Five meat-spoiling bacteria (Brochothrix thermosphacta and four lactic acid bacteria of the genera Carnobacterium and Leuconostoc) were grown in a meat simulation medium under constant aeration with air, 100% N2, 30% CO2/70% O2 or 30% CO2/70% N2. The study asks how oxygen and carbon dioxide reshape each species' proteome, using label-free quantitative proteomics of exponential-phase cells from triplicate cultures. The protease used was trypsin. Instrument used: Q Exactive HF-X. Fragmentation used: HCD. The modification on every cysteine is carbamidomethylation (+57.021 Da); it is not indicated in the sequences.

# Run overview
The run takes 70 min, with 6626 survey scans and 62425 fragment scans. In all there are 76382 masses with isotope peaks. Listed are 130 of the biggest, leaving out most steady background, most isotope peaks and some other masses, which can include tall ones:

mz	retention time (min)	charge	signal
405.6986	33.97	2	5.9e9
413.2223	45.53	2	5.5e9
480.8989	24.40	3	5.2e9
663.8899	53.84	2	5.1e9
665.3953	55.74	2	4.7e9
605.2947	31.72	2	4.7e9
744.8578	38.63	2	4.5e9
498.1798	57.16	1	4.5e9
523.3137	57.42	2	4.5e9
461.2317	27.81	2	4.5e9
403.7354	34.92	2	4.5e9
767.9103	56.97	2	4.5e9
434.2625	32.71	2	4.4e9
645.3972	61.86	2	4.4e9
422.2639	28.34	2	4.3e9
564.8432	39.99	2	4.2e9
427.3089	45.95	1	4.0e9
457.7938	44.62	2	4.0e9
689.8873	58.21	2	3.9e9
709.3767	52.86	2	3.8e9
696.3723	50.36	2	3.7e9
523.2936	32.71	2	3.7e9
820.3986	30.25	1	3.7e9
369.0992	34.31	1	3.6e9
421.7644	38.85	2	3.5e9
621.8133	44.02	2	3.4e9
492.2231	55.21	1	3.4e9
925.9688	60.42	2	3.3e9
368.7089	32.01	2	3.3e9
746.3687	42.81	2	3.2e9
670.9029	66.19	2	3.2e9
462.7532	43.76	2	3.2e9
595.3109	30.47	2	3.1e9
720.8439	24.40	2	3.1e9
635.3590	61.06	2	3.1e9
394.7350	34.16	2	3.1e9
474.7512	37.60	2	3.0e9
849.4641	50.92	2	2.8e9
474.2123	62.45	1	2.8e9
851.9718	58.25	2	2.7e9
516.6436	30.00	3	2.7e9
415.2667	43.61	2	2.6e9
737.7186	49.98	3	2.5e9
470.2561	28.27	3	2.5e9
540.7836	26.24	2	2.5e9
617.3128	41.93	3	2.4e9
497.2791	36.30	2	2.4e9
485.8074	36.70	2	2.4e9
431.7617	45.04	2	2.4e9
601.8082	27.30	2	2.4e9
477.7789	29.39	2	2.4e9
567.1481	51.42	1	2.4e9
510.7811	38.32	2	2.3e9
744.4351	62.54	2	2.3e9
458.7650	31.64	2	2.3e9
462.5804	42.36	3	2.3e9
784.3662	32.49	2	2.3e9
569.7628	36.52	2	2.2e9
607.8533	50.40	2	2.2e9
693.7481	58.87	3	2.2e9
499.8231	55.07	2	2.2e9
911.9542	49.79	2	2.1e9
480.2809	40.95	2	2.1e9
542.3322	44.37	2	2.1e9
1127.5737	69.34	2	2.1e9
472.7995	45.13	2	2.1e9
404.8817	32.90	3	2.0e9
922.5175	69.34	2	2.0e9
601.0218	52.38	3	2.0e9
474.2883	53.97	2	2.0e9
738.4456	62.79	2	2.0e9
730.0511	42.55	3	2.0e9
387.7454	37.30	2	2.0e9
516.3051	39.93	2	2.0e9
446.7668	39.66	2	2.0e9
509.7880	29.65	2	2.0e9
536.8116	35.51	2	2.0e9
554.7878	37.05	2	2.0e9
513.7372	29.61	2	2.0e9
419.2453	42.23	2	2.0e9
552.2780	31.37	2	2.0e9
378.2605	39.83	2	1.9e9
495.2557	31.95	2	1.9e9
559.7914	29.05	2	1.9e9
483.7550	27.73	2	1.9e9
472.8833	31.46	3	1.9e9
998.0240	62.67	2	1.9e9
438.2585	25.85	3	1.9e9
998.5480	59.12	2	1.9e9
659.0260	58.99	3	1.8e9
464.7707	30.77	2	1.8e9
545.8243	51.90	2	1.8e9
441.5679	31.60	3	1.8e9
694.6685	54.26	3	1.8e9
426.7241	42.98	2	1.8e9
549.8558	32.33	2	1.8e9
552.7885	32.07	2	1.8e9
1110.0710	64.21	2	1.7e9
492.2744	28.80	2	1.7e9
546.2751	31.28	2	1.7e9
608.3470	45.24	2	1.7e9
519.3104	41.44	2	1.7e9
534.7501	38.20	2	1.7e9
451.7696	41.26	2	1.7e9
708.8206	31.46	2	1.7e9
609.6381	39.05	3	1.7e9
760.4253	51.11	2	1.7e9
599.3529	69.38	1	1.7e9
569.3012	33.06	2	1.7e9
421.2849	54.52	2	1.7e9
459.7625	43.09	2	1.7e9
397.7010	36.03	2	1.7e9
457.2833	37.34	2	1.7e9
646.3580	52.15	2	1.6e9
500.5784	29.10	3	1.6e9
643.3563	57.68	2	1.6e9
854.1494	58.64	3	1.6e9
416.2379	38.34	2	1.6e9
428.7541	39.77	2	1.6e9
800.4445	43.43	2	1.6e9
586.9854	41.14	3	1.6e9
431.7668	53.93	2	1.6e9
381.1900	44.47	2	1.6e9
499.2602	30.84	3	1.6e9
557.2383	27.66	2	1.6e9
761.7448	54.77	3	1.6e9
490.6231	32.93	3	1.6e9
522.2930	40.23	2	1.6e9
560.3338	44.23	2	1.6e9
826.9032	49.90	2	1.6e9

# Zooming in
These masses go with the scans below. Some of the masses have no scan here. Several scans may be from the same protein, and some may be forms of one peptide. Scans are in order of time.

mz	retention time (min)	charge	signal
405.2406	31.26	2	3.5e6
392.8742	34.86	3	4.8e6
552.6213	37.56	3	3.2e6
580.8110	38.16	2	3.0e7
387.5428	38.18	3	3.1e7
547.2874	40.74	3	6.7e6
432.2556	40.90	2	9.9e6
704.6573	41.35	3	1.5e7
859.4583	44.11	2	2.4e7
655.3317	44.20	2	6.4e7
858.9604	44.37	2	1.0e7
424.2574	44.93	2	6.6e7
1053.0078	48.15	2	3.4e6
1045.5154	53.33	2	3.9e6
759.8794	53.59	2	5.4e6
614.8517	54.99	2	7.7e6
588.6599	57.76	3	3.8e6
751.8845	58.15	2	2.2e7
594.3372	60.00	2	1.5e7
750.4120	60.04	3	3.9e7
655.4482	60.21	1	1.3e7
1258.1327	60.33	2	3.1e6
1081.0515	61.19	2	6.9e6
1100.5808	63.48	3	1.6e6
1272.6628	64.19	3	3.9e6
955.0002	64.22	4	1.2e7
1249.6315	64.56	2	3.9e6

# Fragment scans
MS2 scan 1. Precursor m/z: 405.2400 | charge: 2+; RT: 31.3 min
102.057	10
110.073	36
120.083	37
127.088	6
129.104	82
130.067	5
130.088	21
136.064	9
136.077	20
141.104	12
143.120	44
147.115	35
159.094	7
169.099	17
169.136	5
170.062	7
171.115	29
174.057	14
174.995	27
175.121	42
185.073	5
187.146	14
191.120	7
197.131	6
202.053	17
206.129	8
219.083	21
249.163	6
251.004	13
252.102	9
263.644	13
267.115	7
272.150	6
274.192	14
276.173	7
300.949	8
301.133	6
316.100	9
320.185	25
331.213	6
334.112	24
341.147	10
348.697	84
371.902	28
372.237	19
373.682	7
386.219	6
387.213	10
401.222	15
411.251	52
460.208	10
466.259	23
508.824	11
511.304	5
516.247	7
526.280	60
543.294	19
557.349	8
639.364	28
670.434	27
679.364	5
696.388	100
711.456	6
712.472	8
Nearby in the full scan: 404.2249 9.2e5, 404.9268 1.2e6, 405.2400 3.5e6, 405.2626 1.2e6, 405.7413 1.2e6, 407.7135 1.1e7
Fragment annotation: y1+ +R 175.12, y2+ +V 274.19, y3+ +H 411.25, y4+ +D 526.28, y4++ 263.64, y5+ +L 639.36, y5++ 320.19, y6+ +G 696.39, y6++ 348.70, b2+ +LG 171.12, y6-NH3+ 679.36, a2+ 143.12, immonium H 110.07
Ranked matches:
1. LGLDHVR [99%]

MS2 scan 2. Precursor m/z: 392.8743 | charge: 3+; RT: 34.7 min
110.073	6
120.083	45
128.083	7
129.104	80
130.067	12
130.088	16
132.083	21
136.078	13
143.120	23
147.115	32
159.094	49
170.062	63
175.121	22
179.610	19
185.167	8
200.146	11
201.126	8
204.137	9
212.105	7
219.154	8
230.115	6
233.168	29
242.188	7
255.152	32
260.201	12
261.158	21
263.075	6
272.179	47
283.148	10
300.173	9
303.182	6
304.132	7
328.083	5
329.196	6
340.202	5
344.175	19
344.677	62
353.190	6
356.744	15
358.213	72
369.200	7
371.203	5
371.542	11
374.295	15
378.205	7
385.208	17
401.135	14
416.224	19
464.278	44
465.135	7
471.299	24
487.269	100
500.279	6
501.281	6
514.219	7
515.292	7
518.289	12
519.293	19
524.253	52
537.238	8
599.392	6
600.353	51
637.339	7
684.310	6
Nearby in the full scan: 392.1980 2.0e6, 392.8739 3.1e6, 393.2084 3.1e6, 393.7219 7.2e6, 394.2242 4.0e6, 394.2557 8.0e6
Fragment annotation: y1+ +K 147.12, y2+ +G 204.14, y3+ +G 261.16, y4+ +P 358.21, y4++ 179.61, y5+ +L 471.30, y6+ +K 599.39, y7++ +L 356.74, y10++ +DSD 515.29, b2+ +M[Oxidation]D 263.08, b4+ +SD 465.14, y1-H2O+ 129.10, y1-NH3+ 130.09, y4-H2O+ 340.20, b4-CH4SO+ 401.14, b5-CH4SO+ 514.22, prec-CH4SO+++ 371.54
Ranked matches:
1. M[Oxidation]DSDLKLPGGK [99%]

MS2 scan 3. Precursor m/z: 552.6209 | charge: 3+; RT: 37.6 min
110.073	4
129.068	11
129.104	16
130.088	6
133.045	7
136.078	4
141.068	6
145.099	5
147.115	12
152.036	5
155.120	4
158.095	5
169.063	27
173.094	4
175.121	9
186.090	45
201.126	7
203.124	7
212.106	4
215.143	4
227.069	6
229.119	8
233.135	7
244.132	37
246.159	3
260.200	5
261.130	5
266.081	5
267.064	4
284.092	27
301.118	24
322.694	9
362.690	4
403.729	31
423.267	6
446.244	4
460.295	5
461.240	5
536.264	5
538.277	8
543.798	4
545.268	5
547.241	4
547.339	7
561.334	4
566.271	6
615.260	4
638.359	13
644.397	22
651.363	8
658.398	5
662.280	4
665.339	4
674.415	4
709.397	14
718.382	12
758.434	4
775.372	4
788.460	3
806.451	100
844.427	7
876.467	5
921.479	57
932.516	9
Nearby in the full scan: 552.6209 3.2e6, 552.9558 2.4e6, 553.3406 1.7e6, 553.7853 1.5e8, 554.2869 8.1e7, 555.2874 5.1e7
Fragment annotation: y1+ +R 175.12, y2+ +A 246.16, y4+ +TL 460.30, y6++ +PS 322.69, b4+ 538.28, b5+ +I 651.36, y1-NH3+ 158.10, b4-NH3++ 261.13, immonium C(cam) 133.05, immonium Y 136.08
Ranked matches:
1. KM[Oxidation]VYISCNPSTLAR [90%]

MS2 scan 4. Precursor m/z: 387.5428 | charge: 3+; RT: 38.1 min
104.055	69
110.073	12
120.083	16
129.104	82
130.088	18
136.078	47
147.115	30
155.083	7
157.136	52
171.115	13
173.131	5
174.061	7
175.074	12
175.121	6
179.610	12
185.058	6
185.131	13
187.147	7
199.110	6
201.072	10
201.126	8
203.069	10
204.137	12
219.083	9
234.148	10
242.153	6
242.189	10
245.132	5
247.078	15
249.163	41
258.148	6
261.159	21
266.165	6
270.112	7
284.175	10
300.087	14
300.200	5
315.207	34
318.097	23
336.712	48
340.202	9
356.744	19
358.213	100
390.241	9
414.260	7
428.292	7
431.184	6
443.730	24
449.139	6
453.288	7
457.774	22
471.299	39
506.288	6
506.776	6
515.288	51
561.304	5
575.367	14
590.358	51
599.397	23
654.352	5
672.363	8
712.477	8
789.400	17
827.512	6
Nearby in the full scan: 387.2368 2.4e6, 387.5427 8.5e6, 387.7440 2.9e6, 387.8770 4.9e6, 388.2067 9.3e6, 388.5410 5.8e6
Compared with scan 2, this peptide measures about 15.99 Da lighter. The peaks in common include that scan's y2+, y3+, y4+, y4++, y5+, y6+, y7++ and y10++. Moved by the same mass: scan 2's b2+ to 247.08, b4+ to 449.14.
Fragment annotation: y1+ +K 147.12, y2+ +G 204.14, y3+ +G 261.16, y4+ +P 358.21, y4++ 179.61, y5+ +L 471.30, y6+ +K 599.40, y6++ 300.20, y7+ +L 712.48, y7++ 356.74, y8+ +D 827.51, y8++ 414.26, y9++ +S 457.77, y10++ +D 515.29, b2+ +MD 247.08, b4+ +SD 449.14, y1-H2O+ 129.10, y1-NH3+ 130.09, y4-H2O+ 340.20, y10-H2O++ 506.29, y10-NH3++ 506.78, a2+ 219.08, int PG 155.08, int DS-CO 175.07, int DS-H2O 185.06, int DS 203.07, int LK 242.19, int DSD-H2O 300.09, int DSD 318.10, int DSDL 431.18, immonium M 104.06
Ranked matches:
1. MDSDLKLPGGK [99%]

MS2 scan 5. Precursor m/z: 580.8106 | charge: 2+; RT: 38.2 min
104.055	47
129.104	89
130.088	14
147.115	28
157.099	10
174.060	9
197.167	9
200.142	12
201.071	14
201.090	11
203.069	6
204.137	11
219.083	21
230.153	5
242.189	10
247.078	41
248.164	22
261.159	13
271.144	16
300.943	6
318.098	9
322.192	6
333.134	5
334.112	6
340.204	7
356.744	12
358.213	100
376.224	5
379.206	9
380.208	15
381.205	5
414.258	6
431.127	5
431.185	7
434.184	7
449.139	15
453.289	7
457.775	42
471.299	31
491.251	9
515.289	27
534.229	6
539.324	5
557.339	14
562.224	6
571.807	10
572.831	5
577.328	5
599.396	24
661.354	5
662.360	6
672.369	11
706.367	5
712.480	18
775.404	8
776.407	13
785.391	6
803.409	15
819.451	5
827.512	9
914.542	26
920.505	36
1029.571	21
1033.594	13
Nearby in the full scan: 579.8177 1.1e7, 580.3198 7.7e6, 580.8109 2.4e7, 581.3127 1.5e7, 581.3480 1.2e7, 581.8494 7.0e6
Same neutral mass as scan 4, at another charge and at about the same time. The peaks in common include that scan's y5+, y6+, y7+, y7++, y8+, y8++, y9++ and y10++.
Fragment annotation: y1+ +K 147.12, y2+ +G 204.14, y3+ +G 261.16, y4+ +P 358.21, y5+ +L 471.30, y6+ +K 599.40, y7+ +L 712.48, y7++ 356.74, y8+ +D 827.51, y8++ 414.26, y9+ +S 914.54, y9++ 457.78, y10+ +D 1029.57, y10++ 515.29, b2+ +MD 247.08, b3+ +S 334.11, b4+ +D 449.14, b5+ +L 562.22, b7+ +KL 803.41, y1-H2O+ 129.10, y1-NH3+ 130.09, y4-H2O+ 340.20, b4-H2O+ 431.13, b7-H2O+ 785.39, a2+ 219.08, a5+ 534.23, prec-H2O++ 571.81, int DS 203.07, int DSD 318.10, int DSDL 431.19, immonium M 104.06
Ranked matches:
1. MDSDLKLPGGK [99%]
Looks chimeric with: KITLETDTLK, charge 2, m/z 581.35; its peaks: b2+ 242.19, y5+ 577.33, y6+ 706.37, y7+ 819.45, y8+ 920.51, y9+ 1033.59

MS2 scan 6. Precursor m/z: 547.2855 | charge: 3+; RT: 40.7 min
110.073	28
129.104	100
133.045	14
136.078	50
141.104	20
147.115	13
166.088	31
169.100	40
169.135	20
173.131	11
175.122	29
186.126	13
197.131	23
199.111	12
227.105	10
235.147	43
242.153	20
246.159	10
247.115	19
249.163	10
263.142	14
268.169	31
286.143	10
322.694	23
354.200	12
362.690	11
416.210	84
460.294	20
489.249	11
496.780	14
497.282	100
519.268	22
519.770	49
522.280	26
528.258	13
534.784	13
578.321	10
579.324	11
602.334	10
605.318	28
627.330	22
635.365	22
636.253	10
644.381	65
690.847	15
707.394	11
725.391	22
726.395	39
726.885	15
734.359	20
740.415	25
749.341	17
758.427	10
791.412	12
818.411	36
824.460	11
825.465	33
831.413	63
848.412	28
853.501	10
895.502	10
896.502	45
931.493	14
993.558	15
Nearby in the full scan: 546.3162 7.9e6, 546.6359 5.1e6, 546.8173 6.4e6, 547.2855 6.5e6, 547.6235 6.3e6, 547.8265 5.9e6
Compared with scan 3, the neutral mass is about 16.01 Da lighter. The peaks in common include scan 3's y1+, y2+, y4+ and y6++. Shifted by that mass: scan 3's b4+ to 522.28, b5+ to 635.37.
Fragment annotation: y1+ +R 175.12, y2+ +A 246.16, y4+ +TL 460.29, y6+ +PS 644.38, y6++ 322.69, y7+ +N 758.43, b4+ 522.28, b5+ +I 635.37, y7-H2O+ 740.42, immonium C(cam) 133.05, immonium Y 136.08
Ranked matches:
1. KMVYISCNPSTLAR [90%]
Looks chimeric with: VPAVFTASATK, charge 2, m/z 546.32; its peaks: y1+ 147.12, b2+ 197.13, b3+ 268.17, y6+ 578.32, y7+ 725.39, y8+ 824.46, y9+ 895.50

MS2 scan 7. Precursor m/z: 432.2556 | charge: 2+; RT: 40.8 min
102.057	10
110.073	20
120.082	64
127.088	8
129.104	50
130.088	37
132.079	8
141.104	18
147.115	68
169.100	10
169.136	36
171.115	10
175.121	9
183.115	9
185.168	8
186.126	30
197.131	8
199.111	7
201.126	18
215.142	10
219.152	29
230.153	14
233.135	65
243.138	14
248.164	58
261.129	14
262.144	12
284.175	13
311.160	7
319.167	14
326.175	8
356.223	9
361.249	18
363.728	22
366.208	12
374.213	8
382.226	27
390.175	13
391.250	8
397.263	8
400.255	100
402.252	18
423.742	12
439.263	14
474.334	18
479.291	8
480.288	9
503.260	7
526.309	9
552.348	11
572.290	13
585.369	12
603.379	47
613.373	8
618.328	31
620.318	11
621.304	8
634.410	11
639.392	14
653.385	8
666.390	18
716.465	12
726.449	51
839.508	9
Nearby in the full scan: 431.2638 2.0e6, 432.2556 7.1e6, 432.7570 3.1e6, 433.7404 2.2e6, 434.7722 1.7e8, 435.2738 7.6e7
Fragment annotation: y1+ +K 147.12, y2+ +T 248.16, y3+ +I 361.25, y4+ +L 474.33, y5+ +E 603.38, y6+ +I 716.47, b2+ +M[Oxidation]I 261.13, b3+ +E 390.18, b4+ +L 503.26, y1-H2O+ 129.10, y1-NH3+ 130.09, y2-H2O+ 230.15, y5-H2O+ 585.37, b2-CH4SO+ 197.13, b3-CH4SO+ 326.18, b4-CH4SO+ 439.26, b5-CH4SO+ 552.35, a2+ 233.14, prec-CH4SO++ 400.26, prec-NH3++ 423.74, int IEL 356.22, immonium E 102.06
Ranked matches:
1. M[Oxidation]IELITK [95%]

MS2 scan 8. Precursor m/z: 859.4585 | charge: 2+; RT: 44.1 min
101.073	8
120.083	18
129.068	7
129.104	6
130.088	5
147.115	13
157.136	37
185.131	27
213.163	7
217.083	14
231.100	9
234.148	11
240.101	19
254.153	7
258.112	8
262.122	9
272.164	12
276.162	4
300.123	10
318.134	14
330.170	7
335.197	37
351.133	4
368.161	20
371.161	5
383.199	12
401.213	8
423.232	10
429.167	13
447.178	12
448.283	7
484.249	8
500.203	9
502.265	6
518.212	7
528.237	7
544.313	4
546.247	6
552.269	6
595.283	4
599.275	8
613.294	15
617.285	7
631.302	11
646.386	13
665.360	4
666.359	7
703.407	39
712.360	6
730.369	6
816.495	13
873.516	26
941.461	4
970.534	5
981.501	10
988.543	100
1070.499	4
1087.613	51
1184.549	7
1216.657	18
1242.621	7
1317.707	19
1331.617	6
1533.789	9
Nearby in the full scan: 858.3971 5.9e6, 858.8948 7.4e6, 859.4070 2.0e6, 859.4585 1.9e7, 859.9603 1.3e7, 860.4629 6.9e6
Fragment annotation: y1+ +K 147.12, y2+ +S 234.15, y3+ +T 335.20, y4+ +I 448.28, y6+ +PT 646.39, y7+ +G 703.41, y8+ +L 816.50, y9+ +G 873.52, y10+ +N[Deamidated] 988.54, y11+ +V 1087.61, y11++ 544.31, y12+ +E 1216.66, y13+ +T 1317.71, y15+ +SE 1533.79, b2+ +AI 185.13, b3+ +S 272.16, b4+ +E 401.21, b6+ +TE 631.30, b7+ +V 730.37, y1-H2O+ 129.10, y1-NH3+ 130.09, y10-H2O+ 970.53, b3-H2O+ 254.15, b4-H2O+ 383.20, b5-H2O+ 484.25, b6-H2O+ 613.29, b7-H2O+ 712.36, a2+ 157.14, int SE 217.08, int ET 231.10, int SET-H2O 300.12, int SET 318.13, int ISE 330.17, int SETE 447.18
Ranked matches:
1. AISETEVN[Deamidated]GLGPTITSK [99%]

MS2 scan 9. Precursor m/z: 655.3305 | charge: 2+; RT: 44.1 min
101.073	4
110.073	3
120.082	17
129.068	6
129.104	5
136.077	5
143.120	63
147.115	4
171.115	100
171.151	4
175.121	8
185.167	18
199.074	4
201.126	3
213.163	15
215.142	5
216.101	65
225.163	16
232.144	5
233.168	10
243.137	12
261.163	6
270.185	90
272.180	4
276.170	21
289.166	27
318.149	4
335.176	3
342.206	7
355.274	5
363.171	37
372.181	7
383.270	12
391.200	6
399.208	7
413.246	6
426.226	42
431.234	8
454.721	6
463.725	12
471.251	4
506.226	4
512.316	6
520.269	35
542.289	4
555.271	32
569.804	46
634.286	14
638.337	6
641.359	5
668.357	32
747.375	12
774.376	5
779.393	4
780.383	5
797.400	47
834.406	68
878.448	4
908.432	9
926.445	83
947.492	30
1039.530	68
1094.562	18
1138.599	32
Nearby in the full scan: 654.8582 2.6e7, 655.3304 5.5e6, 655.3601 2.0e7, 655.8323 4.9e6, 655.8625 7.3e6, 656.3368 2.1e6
Fragment annotation: y1+ +R 175.12, y2+ +T 276.17, y3+ +D 391.20, y4+ +D 506.23, y5+ +Q 634.29, y6+ +I 747.38, y7+ +S 834.41, y8+ +I 947.49, y9+ +F 1094.56, b2+ +TN 216.10, b3+ +F 363.17, b2-NH3+ 199.07, a3+ 335.18, immonium Q 101.07, immonium F 120.08
Ranked matches:
1. TNFISIQDDTR [99%]
Looks chimeric with: AVVLEELEHGGR, charge 2, m/z 654.86; its peaks: b2+ 171.12, y2+ 232.14, b3+ 270.19, y3+ 289.17, b4+ 383.27, y4+ 426.23, b5+ 512.32, y5+ 555.27, b6+ 641.36, y6+ 668.36, y7+ 797.40, y8+ 926.45, y9+ 1039.53, y10+ 1138.60

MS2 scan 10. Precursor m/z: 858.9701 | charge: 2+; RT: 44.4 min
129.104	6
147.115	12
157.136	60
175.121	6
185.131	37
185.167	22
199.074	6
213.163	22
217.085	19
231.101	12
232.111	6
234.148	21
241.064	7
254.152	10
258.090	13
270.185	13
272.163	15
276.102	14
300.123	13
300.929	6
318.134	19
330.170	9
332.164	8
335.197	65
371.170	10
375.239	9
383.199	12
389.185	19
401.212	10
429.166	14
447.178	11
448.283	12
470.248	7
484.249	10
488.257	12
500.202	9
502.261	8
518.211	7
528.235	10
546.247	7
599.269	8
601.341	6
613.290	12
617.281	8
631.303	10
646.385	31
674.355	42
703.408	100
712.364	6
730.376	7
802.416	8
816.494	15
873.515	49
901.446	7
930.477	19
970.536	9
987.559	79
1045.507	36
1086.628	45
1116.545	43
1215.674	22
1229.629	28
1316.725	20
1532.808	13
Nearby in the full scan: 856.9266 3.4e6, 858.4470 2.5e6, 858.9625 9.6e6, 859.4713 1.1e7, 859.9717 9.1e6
Against scan 8, the neutral mass is about 0.98 Da lighter. The peaks in common include that scan's y1+, y2+, y3+, y4+, y6+, y7+, y8+ and y9+. Moved by the same mass: that scan's y10+ to 987.56, y11+ to 1086.63, y12+ to 1215.67, y13+ to 1316.73, y15+ to 1532.81.
Fragment annotation: y1+ +K 147.12, y2+ +S 234.15, y3+ +T 335.20, y4+ +I 448.28, y6+ +PT 646.39, y7+ +G 703.41, y8+ +L 816.49, y9+ +G 873.52, y10+ +N 987.56, y11+ +V 1086.63, y12+ +E 1215.67, y13+ +T 1316.73, y15+ +SE 1532.81, b2+ +AI 185.13, b3+ +S 272.16, b4+ +E 401.21, b5+ +T 502.26, b6+ +E 631.30, b7+ +V 730.38, b9+ +NG 901.45, y1-H2O+ 129.10, y10-NH3+ 970.54, b3-H2O+ 254.15, b4-H2O+ 383.20, b5-H2O+ 484.25, b6-H2O+ 613.29, b7-H2O+ 712.36, a2+ 157.14, int SE-H2O 199.07, int SE 217.09, int ET 231.10, int SET-H2O 300.12, int SET 318.13, int ISE 330.17, int SETE 447.18
Ranked matches:
1. AISETEVNGLGPTITSK [99%]

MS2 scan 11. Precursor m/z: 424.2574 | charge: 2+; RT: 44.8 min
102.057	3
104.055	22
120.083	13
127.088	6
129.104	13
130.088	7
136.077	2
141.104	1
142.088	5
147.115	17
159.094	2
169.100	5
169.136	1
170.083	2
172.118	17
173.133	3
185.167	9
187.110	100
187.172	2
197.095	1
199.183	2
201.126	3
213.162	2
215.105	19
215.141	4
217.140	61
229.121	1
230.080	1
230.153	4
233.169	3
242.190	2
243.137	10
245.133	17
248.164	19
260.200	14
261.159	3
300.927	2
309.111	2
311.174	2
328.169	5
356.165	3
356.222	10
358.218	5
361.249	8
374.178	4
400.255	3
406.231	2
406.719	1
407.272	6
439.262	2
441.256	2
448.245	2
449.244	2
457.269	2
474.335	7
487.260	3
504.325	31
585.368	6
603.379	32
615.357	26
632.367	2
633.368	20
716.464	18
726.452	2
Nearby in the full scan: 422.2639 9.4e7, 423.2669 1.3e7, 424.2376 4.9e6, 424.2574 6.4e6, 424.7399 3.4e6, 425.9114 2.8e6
Relative to scan 7, this peptide measures about 16.00 Da lighter. Shared peaks include scan 7's y1+, y2+, y3+, y4+, y5+ and y6+. Moved by the same mass: that scan's b2+ to 245.13, b3+ to 374.18, b4+ to 487.26.
Fragment annotation: y1+ +K 147.12, y2+ +T 248.16, y3+ +I 361.25, y4+ +L 474.34, y5+ +E 603.38, y6+ +I 716.46, b2+ +MI 245.13, b3+ +E 374.18, b4+ +L 487.26, y1-H2O+ 129.10, y1-NH3+ 130.09, y2-H2O+ 230.15, y5-H2O+ 585.37, b3-H2O+ 356.17, a2+ 217.14, int IEL 356.22, int ELIT 457.27, immonium E 102.06, immonium M 104.06
Ranked matches:
1. MIELITK [95%]

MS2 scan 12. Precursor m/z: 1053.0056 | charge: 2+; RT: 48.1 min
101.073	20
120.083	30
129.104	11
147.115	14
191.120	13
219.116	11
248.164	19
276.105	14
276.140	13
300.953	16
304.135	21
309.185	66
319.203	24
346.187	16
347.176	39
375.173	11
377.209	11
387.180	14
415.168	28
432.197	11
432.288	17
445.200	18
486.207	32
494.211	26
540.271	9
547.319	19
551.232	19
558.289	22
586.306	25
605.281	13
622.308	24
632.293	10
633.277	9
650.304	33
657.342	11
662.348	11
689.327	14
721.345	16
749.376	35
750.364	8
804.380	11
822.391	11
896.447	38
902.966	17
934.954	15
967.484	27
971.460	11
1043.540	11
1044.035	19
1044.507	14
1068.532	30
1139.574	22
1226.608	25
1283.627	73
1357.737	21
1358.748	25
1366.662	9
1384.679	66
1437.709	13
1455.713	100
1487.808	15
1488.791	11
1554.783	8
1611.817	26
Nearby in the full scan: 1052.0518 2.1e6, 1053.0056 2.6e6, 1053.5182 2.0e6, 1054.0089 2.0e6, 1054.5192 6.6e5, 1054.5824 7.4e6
Fragment annotation: y1+ +K 147.12, y2+ +T 248.16, y3+ +A 319.20, y4+ +L 432.29, y5+ +D 547.32, y6+ +D 662.35, y7+ +S 749.38, y8+ +F 896.45, y9+ +A 967.48, y10+ +T 1068.53, y11+ +A 1139.57, y12+ +S 1226.61, y13+ +G 1283.63, y14+ +T 1384.68, y15+ +A 1455.71, y16+ +V 1554.78, y17+ +G 1611.82, b2+ +AF 219.12, b3+ +Q 347.18, b4+ +M[Oxidation] 494.21, b5+ +G 551.23, b6+ +V 650.30, b7+ +A 721.35, b8+ +T 822.39, y1-H2O+ 129.10, y14-H2O+ 1366.66, y15-H2O+ 1437.71, y19-H2O++ 934.95, b6-CH4SO+ 586.31, b6-H2O+ 632.29, b6-NH3+ 633.28, b7-CH4SO+ 657.34, b8-H2O+ 804.38, a2+ 191.12, a6+ 622.31, prec-NH3++ 1044.51, int QM[Oxidation] 276.11, int FQ 276.14, int M[Oxidation]GV 304.14, int M[Oxidation]GVA 375.17, int QM[Oxidation]GV 432.20, immonium Q 101.07, immonium F 120.08
Ranked matches:
1. AFQM[Oxidation]GVATGSATAFSDDLATK [90%]

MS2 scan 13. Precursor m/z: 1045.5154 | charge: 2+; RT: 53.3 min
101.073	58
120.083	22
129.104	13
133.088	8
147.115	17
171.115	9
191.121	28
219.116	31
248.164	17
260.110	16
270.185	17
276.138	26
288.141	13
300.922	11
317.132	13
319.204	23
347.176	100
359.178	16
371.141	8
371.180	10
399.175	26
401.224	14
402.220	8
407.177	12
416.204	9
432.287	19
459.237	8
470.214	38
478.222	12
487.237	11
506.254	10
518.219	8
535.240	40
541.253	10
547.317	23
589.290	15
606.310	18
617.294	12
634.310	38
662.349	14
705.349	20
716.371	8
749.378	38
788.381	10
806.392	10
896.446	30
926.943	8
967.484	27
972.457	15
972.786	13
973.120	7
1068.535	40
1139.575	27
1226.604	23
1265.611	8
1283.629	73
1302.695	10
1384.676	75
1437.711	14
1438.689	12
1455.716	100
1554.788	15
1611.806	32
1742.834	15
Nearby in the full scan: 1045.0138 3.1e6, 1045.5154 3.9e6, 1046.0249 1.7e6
Fragment annotation: y1+ +K 147.12, y2+ +T 248.16, y3+ +A 319.20, y4+ +L 432.29, y5+ +D 547.32, y6+ +D 662.35, y7+ +S 749.38, y8+ +F 896.45, y9+ +A 967.48, y10+ +T 1068.54, y11+ +A 1139.58, y12+ +S 1226.60, y13+ +G 1283.63, y14+ +T 1384.68, y15+ +A 1455.72, y16+ +V 1554.79, y17+ +G 1611.81, b2+ +AF 219.12, b3+ +Q 347.18, b4+ +M 478.22, b5+ +G 535.24, b6+ +V 634.31, b7+ +A 705.35, b8+ +T 806.39, y1-H2O+ 129.10, y13-H2O+ 1265.61, y15-H2O+ 1437.71, y15-NH3+ 1438.69, b5-NH3+ 518.22, b8-H2O+ 788.38, a2+ 191.12, int VA 171.12, int QM 260.11, int FQ 276.14, int MGV 288.14, int QMG 317.13, int MGVA 359.18, int FQM 407.18, int QMGV 416.20, immonium Q 101.07, immonium F 120.08
Ranked matches:
1. AFQMGVATGSATAFSDDLATK selected as M+1 [99%]

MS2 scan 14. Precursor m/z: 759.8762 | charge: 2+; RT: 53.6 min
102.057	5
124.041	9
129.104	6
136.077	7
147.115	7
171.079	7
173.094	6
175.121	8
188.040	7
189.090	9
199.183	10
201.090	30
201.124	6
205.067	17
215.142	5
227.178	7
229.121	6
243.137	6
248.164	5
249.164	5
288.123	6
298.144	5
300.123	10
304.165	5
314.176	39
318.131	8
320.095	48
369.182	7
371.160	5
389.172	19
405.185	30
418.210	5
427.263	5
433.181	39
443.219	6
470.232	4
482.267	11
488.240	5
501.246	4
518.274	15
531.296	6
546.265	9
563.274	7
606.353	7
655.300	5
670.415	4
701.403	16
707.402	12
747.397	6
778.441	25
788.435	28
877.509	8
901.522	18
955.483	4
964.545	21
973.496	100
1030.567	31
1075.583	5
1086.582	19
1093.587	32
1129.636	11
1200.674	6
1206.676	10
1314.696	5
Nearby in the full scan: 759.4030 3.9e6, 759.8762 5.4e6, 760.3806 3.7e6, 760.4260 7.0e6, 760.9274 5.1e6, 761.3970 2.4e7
Fragment annotation: y1+ +K 147.12, y2+ +T 248.16, y5+ +EDA 563.27, y7+ +AI 747.40, y9+ +PE 973.50, y10+ +I 1086.58, y12+ +DI 1314.70, b2+ +GM[Oxidation] 205.07, b3+ +D 320.10, b4+ +I 433.18, b5+ +I 546.27, y1-H2O+ 129.10, y9-H2O+ 955.48, b4-CH4SO+ 369.18, b5-CH4SO+ 482.27, a4+ 405.19, a5+ 518.27, int DAT 288.12, int PEA 298.14, int EAIE 443.22, int PEAIED 655.30, immonium E 102.06
Ranked matches:
1. GM[Oxidation]DIIPEAIEDATK [90%]
Looks chimeric with: AELIESVATSTGLTK, charge 2, m/z 760.42; its peaks: b2+ 201.09, b3+ 314.18, b4+ 427.26, y6+ 606.35, y7+ 707.40, y8+ 778.44, y9+ 877.51, y10+ 964.55, y11+ 1093.59, y12+ 1206.68

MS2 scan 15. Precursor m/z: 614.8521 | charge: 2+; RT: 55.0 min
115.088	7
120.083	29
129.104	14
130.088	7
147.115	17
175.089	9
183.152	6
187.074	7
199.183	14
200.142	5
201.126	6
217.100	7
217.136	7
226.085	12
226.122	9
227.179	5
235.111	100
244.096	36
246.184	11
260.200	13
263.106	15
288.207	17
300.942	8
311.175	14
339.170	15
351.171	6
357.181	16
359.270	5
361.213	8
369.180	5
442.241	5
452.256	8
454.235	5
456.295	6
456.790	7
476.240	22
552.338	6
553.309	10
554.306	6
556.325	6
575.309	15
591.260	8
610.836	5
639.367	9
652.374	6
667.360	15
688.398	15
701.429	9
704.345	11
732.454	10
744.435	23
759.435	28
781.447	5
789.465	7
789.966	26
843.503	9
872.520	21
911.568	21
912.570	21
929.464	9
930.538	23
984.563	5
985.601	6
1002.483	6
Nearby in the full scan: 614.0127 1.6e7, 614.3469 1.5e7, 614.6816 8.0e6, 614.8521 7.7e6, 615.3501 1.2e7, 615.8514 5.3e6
Fragment annotation: y1+ +K 147.12, y2+ +V 246.18, y3+ +D 361.21, y4+ +N[Deamidated] 476.24, y5+ +V 575.31, y6+ +L 688.40, y7+ +A 759.44, y8+ +L 872.52, y9+ +I 985.60, b2+ +EN 244.10, b3+ +I 357.18, y1-H2O+ 129.10, y1-NH3+ 130.09, b2-H2O+ 226.09, b3-H2O+ 339.17, b4-H2O+ 452.26
Ranked matches:
1. ENILALVN[Deamidated]DVK [99%]

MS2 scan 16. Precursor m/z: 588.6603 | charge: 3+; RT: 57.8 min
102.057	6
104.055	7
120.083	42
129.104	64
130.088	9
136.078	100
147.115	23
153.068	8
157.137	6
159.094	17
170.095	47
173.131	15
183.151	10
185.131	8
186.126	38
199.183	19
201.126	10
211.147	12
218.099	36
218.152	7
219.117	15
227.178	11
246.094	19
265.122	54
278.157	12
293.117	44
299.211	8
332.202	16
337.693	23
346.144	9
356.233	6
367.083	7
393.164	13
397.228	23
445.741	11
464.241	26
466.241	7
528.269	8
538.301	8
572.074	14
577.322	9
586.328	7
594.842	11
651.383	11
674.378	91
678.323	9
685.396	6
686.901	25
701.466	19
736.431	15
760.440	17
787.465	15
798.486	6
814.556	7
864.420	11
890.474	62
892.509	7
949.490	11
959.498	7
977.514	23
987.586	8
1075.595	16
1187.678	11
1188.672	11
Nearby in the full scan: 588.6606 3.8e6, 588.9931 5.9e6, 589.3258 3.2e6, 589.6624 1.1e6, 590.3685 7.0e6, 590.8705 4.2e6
Fragment annotation: y1+ +K 147.12, y2+ +M 278.16, y3+ +W 464.24, y4+ +L 577.32, y5+ +P 674.38, y5++ 337.69, y6+ +L 787.47, y8+ +SL 987.59, y12++ 686.90, y13++ +V 736.43, b2+ +YE 293.12, b8+ 864.42, b9+ +L 977.51, y1-H2O+ 129.10, y1-NH3+ 130.09, b9-H2O+ 959.50, a2+ 265.12, int VGKA 356.23, int PLW 397.23, int PLWM 528.27, immonium E 102.06, immonium M 104.06, immonium Y 136.08, immonium W 159.09
Ranked matches:
1. YEVGKAESLLPLWMK [99%]

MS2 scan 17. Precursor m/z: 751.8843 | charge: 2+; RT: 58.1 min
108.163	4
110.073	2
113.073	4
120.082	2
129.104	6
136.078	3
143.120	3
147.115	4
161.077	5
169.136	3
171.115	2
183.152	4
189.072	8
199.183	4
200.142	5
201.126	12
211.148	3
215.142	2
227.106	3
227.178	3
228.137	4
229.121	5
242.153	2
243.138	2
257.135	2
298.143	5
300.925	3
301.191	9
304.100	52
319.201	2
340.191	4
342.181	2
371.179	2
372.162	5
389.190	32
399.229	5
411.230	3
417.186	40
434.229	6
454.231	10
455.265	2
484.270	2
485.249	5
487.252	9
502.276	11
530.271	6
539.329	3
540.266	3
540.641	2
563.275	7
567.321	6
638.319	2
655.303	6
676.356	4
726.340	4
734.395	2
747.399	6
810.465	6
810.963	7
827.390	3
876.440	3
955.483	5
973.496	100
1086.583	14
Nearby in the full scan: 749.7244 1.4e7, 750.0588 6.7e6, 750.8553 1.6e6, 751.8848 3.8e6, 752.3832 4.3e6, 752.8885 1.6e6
Relative to scan 14, this peptide measures about 15.98 Da lighter. Shared peaks include that scan's y1+, y5+, y7+, y9+ and y10+. Shifted by that mass: scan 14's b4+ to 417.19, b5+ to 530.27.
Fragment annotation: y1+ +K 147.12, y3+ +AT 319.20, y4+ +D 434.23, y5+ +E 563.28, y6+ +I 676.36, y7+ +A 747.40, y8+ +E 876.44, y9+ +P 973.50, y9++ 487.25, y10+ +I 1086.58, b2+ +GM 189.07, b3+ +D 304.10, b4+ +I 417.19, b5+ +I 530.27, y1-H2O+ 129.10, y3-H2O+ 301.19, y9-H2O+ 955.48, a2+ 161.08, a4+ 389.19, a5+ 502.28, int IP-CO 183.15, int II-CO 199.18, int DI-CO 201.13, int IP 211.15, int IE-CO 215.14, int PE 227.11, int II 227.18, int DI 229.12, int IE 243.14, int PEA 298.14, int IPE 340.19, int IPEA 411.23, int PEAIED 655.30
Ranked matches:
1. GMDIIPEAIEDATK [99%]

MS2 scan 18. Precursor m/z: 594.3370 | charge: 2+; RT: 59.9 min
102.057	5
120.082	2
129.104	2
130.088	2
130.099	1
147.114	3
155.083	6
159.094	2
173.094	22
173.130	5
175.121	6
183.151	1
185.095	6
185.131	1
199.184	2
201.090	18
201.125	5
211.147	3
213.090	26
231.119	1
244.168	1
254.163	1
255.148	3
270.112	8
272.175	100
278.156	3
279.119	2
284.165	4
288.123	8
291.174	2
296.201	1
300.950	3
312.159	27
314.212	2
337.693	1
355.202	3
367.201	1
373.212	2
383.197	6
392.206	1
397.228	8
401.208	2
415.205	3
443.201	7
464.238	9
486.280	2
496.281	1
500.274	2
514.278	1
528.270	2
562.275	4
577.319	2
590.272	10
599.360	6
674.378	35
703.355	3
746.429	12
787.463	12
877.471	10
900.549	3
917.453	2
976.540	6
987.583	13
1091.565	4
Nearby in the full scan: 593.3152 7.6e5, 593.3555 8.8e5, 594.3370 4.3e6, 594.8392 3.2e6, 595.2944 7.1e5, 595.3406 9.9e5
Against scan 16, the neutral mass is about 576.30 Da lighter. Shared peaks include scan 16's y1+, y2+, y3+, y4+, y5+, y5++, y6+ and y8+. Moved by the same mass: scan 16's b8+ to 288.12 (b3+ here), b9+ to 401.21 (b4+ here).
Fragment annotation: y1+ +K 147.11, y2+ +M 278.16, y3+ +W 464.24, y4+ +L 577.32, y5+ +P 674.38, y5++ 337.69, y6+ +L 787.46, y7+ +L 900.55, y8+ +S 987.58, b2+ +AE 201.09, b3+ +S 288.12, b4+ +L 401.21, y1-H2O+ 129.10, y1-NH3+ 130.09, b3-H2O+ 270.11, b4-H2O+ 383.20, b5-H2O+ 496.28, a2+ 173.09, a4+ 373.21, int SLL-H2O 296.20, int SLL 314.21, int PLW 397.23, int PLWM 528.27, immonium E 102.06, immonium W 159.09
Ranked matches:
1. AESLLPLWMK [99%]

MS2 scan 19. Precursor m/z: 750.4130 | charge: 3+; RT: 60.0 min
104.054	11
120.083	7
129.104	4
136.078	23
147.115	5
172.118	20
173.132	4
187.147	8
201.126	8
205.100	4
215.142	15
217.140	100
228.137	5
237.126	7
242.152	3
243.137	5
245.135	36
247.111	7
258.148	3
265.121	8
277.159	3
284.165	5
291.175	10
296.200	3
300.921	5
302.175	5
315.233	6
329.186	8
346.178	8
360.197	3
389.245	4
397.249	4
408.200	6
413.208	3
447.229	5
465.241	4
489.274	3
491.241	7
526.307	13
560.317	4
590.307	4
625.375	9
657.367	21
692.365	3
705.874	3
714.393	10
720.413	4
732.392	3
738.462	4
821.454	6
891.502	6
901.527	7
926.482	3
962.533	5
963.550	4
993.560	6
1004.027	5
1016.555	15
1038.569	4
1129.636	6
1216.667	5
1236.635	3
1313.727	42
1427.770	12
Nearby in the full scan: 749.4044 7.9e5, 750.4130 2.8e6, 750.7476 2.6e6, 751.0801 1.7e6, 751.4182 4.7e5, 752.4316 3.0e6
Fragment annotation: y1+ +K 147.12, y3+ +LE 389.25, y4+ +H 526.31, y5+ +V 625.38, y6+ +I 738.46, y7+ +Y 901.53, y8+ +D 1016.56, y9+ +I 1129.64, y10+ +S 1216.67, y11+ +P 1313.73, y11++ 657.37, y12+ +N 1427.77, y12++ 714.39, y14++ +TL 821.45, b2+ +MI 245.14, b3+ +Y 408.20, y1-H2O+ 129.10, y2-H2O+ 258.15, y12-NH3++ 705.87, b4-H2O+ 491.24, b5-H2O+ 590.31, a2+ 217.14, int TV-CO 173.13, int TL-CO 187.15, int TV 201.13, int TL 215.14, int LN 228.14, int YT-CO 237.13, int LE 243.14, int YT-H2O 247.11, int YT 265.12, int IY 277.16, int TVT-H2O 284.17, int TVT 302.18, int TLN 329.19, int PSID 413.21, int YTVT 465.24, immonium M 104.05, immonium Y 136.08
Ranked matches:
1. MIYTVTLNPSIDYIVHLEK [99%]

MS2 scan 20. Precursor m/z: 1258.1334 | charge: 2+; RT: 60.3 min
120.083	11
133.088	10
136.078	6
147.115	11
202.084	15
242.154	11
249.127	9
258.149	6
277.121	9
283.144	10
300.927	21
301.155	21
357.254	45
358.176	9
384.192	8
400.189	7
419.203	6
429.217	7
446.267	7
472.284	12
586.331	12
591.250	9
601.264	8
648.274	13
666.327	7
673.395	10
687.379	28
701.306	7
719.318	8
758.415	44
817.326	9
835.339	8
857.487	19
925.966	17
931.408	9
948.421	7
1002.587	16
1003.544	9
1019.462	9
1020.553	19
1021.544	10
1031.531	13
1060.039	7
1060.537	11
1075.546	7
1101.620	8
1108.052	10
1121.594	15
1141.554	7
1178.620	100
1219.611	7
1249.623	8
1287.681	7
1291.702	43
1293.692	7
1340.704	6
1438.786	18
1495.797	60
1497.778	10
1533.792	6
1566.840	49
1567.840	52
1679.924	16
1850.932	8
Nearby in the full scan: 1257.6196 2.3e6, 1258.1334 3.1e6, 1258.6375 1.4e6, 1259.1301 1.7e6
Fragment annotation: y1+ +K 147.12, y3+ +PI 357.25, y4+ +D 472.28, y5+ +N 586.33, y6+ +T 687.38, y7+ +A 758.42, y8+ +V 857.49, y9+ +Y 1020.55, y10+ +T 1121.59, y11+ +G 1178.62, y12+ +I 1291.70, y13+ +F 1438.79, y14+ +G 1495.80, y15+ +A 1566.84, y16+ +I 1679.92, b2+ +NS 202.08, b3+ +V 301.16, b4+ +G 358.18, b5+ +A 429.22, b7+ +GD 601.26, b9+ +SM[Oxidation] 835.34, b10+ +I 948.42, b11+ +A 1019.46, b3-H2O+ 283.14, b9-H2O+ 817.33, b10-NH3+ 931.41, int IAG 242.15, int SM[Oxidation]IA 419.20, immonium F 120.08, immonium Y 136.08, y15+ 13C 1567.84
Ranked matches:
1. NSVGAGDSM[Oxidation]IAGFIGTYVATNDPIK selected as M+1 [99%]

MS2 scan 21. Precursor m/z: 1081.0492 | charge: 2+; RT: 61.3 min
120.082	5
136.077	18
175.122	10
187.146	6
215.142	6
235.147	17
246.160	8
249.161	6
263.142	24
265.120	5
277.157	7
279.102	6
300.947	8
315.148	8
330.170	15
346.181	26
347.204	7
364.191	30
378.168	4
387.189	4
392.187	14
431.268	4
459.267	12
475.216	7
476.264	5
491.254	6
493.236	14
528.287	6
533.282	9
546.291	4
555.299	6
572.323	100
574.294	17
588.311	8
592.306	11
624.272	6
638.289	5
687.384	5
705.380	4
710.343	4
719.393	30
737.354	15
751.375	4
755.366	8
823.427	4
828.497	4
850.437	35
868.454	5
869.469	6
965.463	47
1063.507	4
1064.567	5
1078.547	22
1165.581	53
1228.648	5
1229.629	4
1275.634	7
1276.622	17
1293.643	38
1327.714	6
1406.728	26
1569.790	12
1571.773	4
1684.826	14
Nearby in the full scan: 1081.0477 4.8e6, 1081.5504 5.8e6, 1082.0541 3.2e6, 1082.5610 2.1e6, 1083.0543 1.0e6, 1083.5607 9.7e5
Fragment annotation: y1+ +R 175.12, y2+ +A 246.16, y3+ +T 347.20, y5+ +PQ 572.32, y6+ +F 719.39, y7+ +M 850.44, y8+ +D 965.46, y9+ +I 1078.55, y10+ +S 1165.58, y11+ +Q 1293.64, y12+ +L 1406.73, y13+ +Y 1569.79, y14+ +D 1684.83, b2+ +VY 263.14, b3+ +T 364.19, b5+ +ID 592.31, b6+ +Y 755.37, b7+ +L 868.45, y5-NH3+ 555.30, y11-H2O+ 1275.63, y11-NH3+ 1276.62, b3-H2O+ 346.18, b4-H2O+ 459.27, b5-H2O+ 574.29, b6-H2O+ 737.35, b13-H2O+ 1571.77, a2+ 235.15, int TI-CO 187.15, int TI 215.14, int YL-CO 249.16, int YT 265.12, int YL 277.16, int DY 279.10, int TID 330.17, int IDY 392.19, int YTID 493.24, immonium F 120.08, immonium Y 136.08
Ranked matches:
1. VYTIDYLQSIDMFPQTAR [99%]

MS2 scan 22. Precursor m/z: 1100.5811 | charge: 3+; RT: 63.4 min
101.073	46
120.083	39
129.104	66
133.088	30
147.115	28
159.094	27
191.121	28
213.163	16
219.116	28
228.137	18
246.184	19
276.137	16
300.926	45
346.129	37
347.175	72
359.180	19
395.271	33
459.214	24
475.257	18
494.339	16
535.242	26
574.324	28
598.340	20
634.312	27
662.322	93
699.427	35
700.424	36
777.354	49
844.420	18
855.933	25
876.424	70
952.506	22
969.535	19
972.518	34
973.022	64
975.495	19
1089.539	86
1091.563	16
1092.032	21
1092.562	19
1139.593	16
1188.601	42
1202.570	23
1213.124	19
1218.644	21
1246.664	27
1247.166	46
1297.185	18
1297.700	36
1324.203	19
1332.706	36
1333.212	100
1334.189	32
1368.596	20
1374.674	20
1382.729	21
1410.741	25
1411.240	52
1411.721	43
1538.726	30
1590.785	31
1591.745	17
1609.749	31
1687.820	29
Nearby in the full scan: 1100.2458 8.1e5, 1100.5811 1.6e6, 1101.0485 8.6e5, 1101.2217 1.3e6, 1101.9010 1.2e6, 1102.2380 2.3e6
Fragment annotation: y1+ +K 147.12, y2+ +V 246.18, y4+ +ND 475.26, y5+ +V 574.32, y21++ 1139.59, y23++ +SA 1218.64, y24++ +G 1247.17, y25++ +T 1297.70, y26++ +A 1333.21, y27++ +V 1382.73, y28++ +G 1411.24, b2+ +AF 219.12, b3+ +Q 347.18, b5+ +MG 535.24, b6+ +V 634.31, y1-H2O+ 129.10, y26-H2O++ 1324.20, b22-NH3++ 1092.03, a2+ 191.12, int GVA 228.14, int MGVA 359.18, immonium Q 101.07, immonium F 120.08
Ranked matches:
1. AFQMGVATGSATAFSDDLATKEN[Deamidated]ILALVNDVK selected as M+1 [45%]
2. AFQMGVATGSATAFSDDLATKENILALVNDVK selected as M+2 [45%]

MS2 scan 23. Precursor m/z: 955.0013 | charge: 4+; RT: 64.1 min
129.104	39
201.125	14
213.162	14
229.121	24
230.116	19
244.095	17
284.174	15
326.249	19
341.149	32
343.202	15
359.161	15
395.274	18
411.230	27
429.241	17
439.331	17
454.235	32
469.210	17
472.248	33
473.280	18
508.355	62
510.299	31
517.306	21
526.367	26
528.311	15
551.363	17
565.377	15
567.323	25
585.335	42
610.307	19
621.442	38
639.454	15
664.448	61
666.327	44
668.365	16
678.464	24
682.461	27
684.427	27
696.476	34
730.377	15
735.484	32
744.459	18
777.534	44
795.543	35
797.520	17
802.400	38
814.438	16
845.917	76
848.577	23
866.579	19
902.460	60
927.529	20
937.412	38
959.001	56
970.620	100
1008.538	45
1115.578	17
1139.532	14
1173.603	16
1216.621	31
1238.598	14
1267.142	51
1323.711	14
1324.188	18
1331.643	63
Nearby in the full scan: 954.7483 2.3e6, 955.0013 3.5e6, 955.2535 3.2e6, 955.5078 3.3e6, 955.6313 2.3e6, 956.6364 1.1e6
Fragment annotation: y2+ +HK 284.17, y4+ +YY 610.31, y7+ +PDD 937.41, y7++ 469.21, y11+ 1331.64, y11++ 666.33, y12++ +K 730.38, y14++ +GS 802.40, y15++ +S 845.92, y16++ +L 902.46, y17++ +I 959.00, y18++ +V 1008.54, y20++ +DV 1115.58, y22++ +SD 1216.62, y23++ +T 1267.14, b4+ 359.16, b5+ +L 472.25, b6+ +L 585.34, b8+ +TQ 814.44, b9+ +L 927.53, y1-H2O+ 129.10, b4-H2O+ 341.15, b5-H2O+ 454.24, b6-H2O+ 567.32, b7-H2O+ 668.37, int LS 201.13, int VI 213.16, int LD 229.12, int TQ 230.12, int DQ 244.10, int VIL 326.25, int LTQ 343.20
Ranked matches:
1. EASALLTQLDQLTSDDVVILSGSKPPSLPDDYYHK selected as M+1 [98%]

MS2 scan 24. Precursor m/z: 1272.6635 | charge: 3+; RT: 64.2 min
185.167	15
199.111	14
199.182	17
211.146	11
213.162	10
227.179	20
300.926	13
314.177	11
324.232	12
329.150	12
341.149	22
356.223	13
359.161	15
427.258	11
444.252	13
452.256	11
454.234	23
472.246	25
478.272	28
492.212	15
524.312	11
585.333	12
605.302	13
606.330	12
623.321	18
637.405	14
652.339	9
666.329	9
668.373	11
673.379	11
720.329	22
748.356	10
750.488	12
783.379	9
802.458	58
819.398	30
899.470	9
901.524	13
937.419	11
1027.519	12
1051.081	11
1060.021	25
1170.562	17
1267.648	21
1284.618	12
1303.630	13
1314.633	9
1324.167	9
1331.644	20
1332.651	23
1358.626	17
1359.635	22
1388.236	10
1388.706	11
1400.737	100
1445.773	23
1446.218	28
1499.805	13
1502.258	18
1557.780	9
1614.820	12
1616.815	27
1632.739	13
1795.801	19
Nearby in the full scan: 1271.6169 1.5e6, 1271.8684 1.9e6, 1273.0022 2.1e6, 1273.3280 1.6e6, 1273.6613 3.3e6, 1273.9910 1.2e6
Fragment annotation: y7+ 937.42, y11+ 1331.64, y11++ 666.33, b4+ 359.16, b5+ +L 472.25, b6+ +L 585.33, b4-H2O+ 341.15, b5-H2O+ 454.23, b7-H2O+ 668.37, a5+ 444.25, y11+ 13C 1332.65
Ranked matches:
1. EASALLTQLDQLTSDDVVILSGSKPPSLPDDYYHK [60%]

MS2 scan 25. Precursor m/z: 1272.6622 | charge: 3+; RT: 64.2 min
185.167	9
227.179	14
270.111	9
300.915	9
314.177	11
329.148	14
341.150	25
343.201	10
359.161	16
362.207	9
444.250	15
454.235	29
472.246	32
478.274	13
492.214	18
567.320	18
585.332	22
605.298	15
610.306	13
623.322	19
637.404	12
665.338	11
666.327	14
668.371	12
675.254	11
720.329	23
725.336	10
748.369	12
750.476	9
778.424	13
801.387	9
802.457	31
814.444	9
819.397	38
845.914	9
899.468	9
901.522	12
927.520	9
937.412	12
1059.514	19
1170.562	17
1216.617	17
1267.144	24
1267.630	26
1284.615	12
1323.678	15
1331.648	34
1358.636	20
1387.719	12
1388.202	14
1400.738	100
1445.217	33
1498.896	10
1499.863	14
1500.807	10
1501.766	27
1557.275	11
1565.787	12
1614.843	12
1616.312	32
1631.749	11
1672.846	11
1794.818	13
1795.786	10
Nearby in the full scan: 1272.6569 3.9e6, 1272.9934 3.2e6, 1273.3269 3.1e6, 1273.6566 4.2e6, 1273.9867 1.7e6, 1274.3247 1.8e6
Fragment annotation: y4+ 610.31, y5+ +D 725.34, y7+ +PD 937.41, y11+ 1331.65, y11++ 666.33, y15++ 845.91, y22++ 1216.62, y23++ +T 1267.14, y24++ +L 1323.68, y25++ +Q 1387.72, y26++ +D 1445.22, y27++ +L 1501.77, y28++ +Q 1565.79, y29++ +T 1616.31, y30++ +L 1672.85, b4+ 359.16, b5+ +L 472.25, b6+ +L 585.33, b8+ +TQ 814.44, b9+ +L 927.52, y28-NH3++ 1557.28, b3-H2O+ 270.11, b4-H2O+ 341.15, b5-H2O+ 454.24, b6-H2O+ 567.32, b7-H2O+ 668.37, a5+ 444.25, int LL 227.18, int DVV 314.18, int LTQ 343.20
Ranked matches:
1. EASALLTQLDQLTSDDVVILSGSKPPSLPDDYYHK [90%]

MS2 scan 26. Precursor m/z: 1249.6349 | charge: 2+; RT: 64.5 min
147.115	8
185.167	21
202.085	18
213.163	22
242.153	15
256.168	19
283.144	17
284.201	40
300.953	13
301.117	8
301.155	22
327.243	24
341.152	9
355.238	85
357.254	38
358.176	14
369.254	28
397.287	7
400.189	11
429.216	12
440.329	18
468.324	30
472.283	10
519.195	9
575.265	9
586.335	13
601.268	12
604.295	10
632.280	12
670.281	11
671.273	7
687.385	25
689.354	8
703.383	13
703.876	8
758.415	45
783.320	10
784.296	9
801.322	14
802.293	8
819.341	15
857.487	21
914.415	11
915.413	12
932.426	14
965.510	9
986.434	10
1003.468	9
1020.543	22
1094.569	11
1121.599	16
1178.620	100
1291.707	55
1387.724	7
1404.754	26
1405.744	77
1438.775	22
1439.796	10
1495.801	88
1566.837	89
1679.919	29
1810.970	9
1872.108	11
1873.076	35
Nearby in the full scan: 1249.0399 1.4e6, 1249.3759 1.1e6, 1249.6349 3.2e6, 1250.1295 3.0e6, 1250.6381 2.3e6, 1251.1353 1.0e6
Fragment annotation: y1+ +K 147.12, y3+ +PI 357.25, y4+ +D 472.28, y7+ +ATN 758.42, y8+ +V 857.49, y9+ +Y 1020.54, y10+ +T 1121.60, y11+ +G 1178.62, y12+ +I 1291.71, y13+ +F 1438.78, y14+ +G 1495.80, y15+ +A 1566.84, y16+ +I 1679.92, y17+ +M 1810.97, b2+ +NS 202.09, b3+ +V 301.16, b4+ +G 358.18, b5+ +A 429.22, b7+ +GD 601.27, b9+ +SM 819.34, b10+ +I 932.43, b11+ +A 1003.47, b3-H2O+ 283.14, b4-NH3+ 341.15, b8-H2O+ 670.28, b8-NH3+ 671.27, b10-H2O+ 914.42, b11-NH3+ 986.43, int IAG 242.15, int GAGD 301.12, b10-H2O+ 13C 915.41
Ranked matches:
1. NSVGAGDSMIAGFIGTYVATNDPIK [99%]

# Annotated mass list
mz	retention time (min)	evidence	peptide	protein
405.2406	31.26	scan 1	LGLDHVR	rlmD
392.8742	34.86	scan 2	M[Oxidation]DSDLKLPGGK	pfkB
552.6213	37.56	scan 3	KM[Oxidation]VYISCNPSTLAR	rlmD
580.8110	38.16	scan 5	MDSDLKLPGGK	pfkB
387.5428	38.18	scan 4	MDSDLKLPGGK	pfkB
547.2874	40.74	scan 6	KMVYISCNPSTLAR	rlmD
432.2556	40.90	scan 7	M[Oxidation]IELITK	pfkB
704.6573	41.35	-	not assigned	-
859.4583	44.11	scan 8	AISETEVN[Deamidated]GLGPTITSK	pfkB
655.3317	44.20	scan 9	TNFISIQDDTR	pfkB
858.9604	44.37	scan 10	AISETEVNGLGPTITSK	pfkB
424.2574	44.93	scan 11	MIELITK	pfkB
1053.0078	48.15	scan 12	AFQM[Oxidation]GVATGSATAFSDDLATK	pfkB
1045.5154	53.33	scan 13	AFQMGVATGSATAFSDDLATK selected as M+1	pfkB
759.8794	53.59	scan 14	GM[Oxidation]DIIPEAIEDATK	rlmD
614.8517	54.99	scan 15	ENILALVN[Deamidated]DVK	pfkB
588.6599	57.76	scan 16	YEVGKAESLLPLWMK	rlmD
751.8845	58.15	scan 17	GMDIIPEAIEDATK	rlmD
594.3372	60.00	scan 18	AESLLPLWMK	rlmD
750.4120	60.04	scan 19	MIYTVTLNPSIDYIVHLEK	pfkB
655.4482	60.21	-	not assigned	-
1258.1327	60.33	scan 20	NSVGAGDSM[Oxidation]IAGFIGTYVATNDPIK selected as M+1	pfkB
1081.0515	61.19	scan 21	VYTIDYLQSIDMFPQTAR	rlmD
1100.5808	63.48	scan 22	AFQMGVATGSATAFSDDLATKEN[Deamidated]ILALVNDVK selected as M+1 (uncertain)	pfkB
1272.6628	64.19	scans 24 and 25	EASALLTQLDQLTSDDVVILSGSKPPSLPDDYYHK	pfkB
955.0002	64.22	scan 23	EASALLTQLDQLTSDDVVILSGSKPPSLPDDYYHK selected as M+1	pfkB
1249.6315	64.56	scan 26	NSVGAGDSMIAGFIGTYVATNDPIK	pfkB

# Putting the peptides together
- Scans 1, 3, 6, 14, 16, 17, 18 and 21: 6 peptides of 23S rRNA (Uracil(1939)-C(5))-methyltransferase RlmD (rlmD, A0AAW9K162). These scans cover residues 339-352, 357-378, 410-423 and 431-448 of its 458 residues.
- Scans 2, 4, 5, 7, 8, 9, 10, 11, 12, 13, 15, 19, 20, 22, 23, 25 and 26: 10 peptides of Tagatose-6-phosphate kinase (pfkB, A0AAW9JNJ3). These scans cover residues 1-19, 28-38, 78-88, 95-153 and 243-299 of its 304 residues. Scan 24 may belong here too.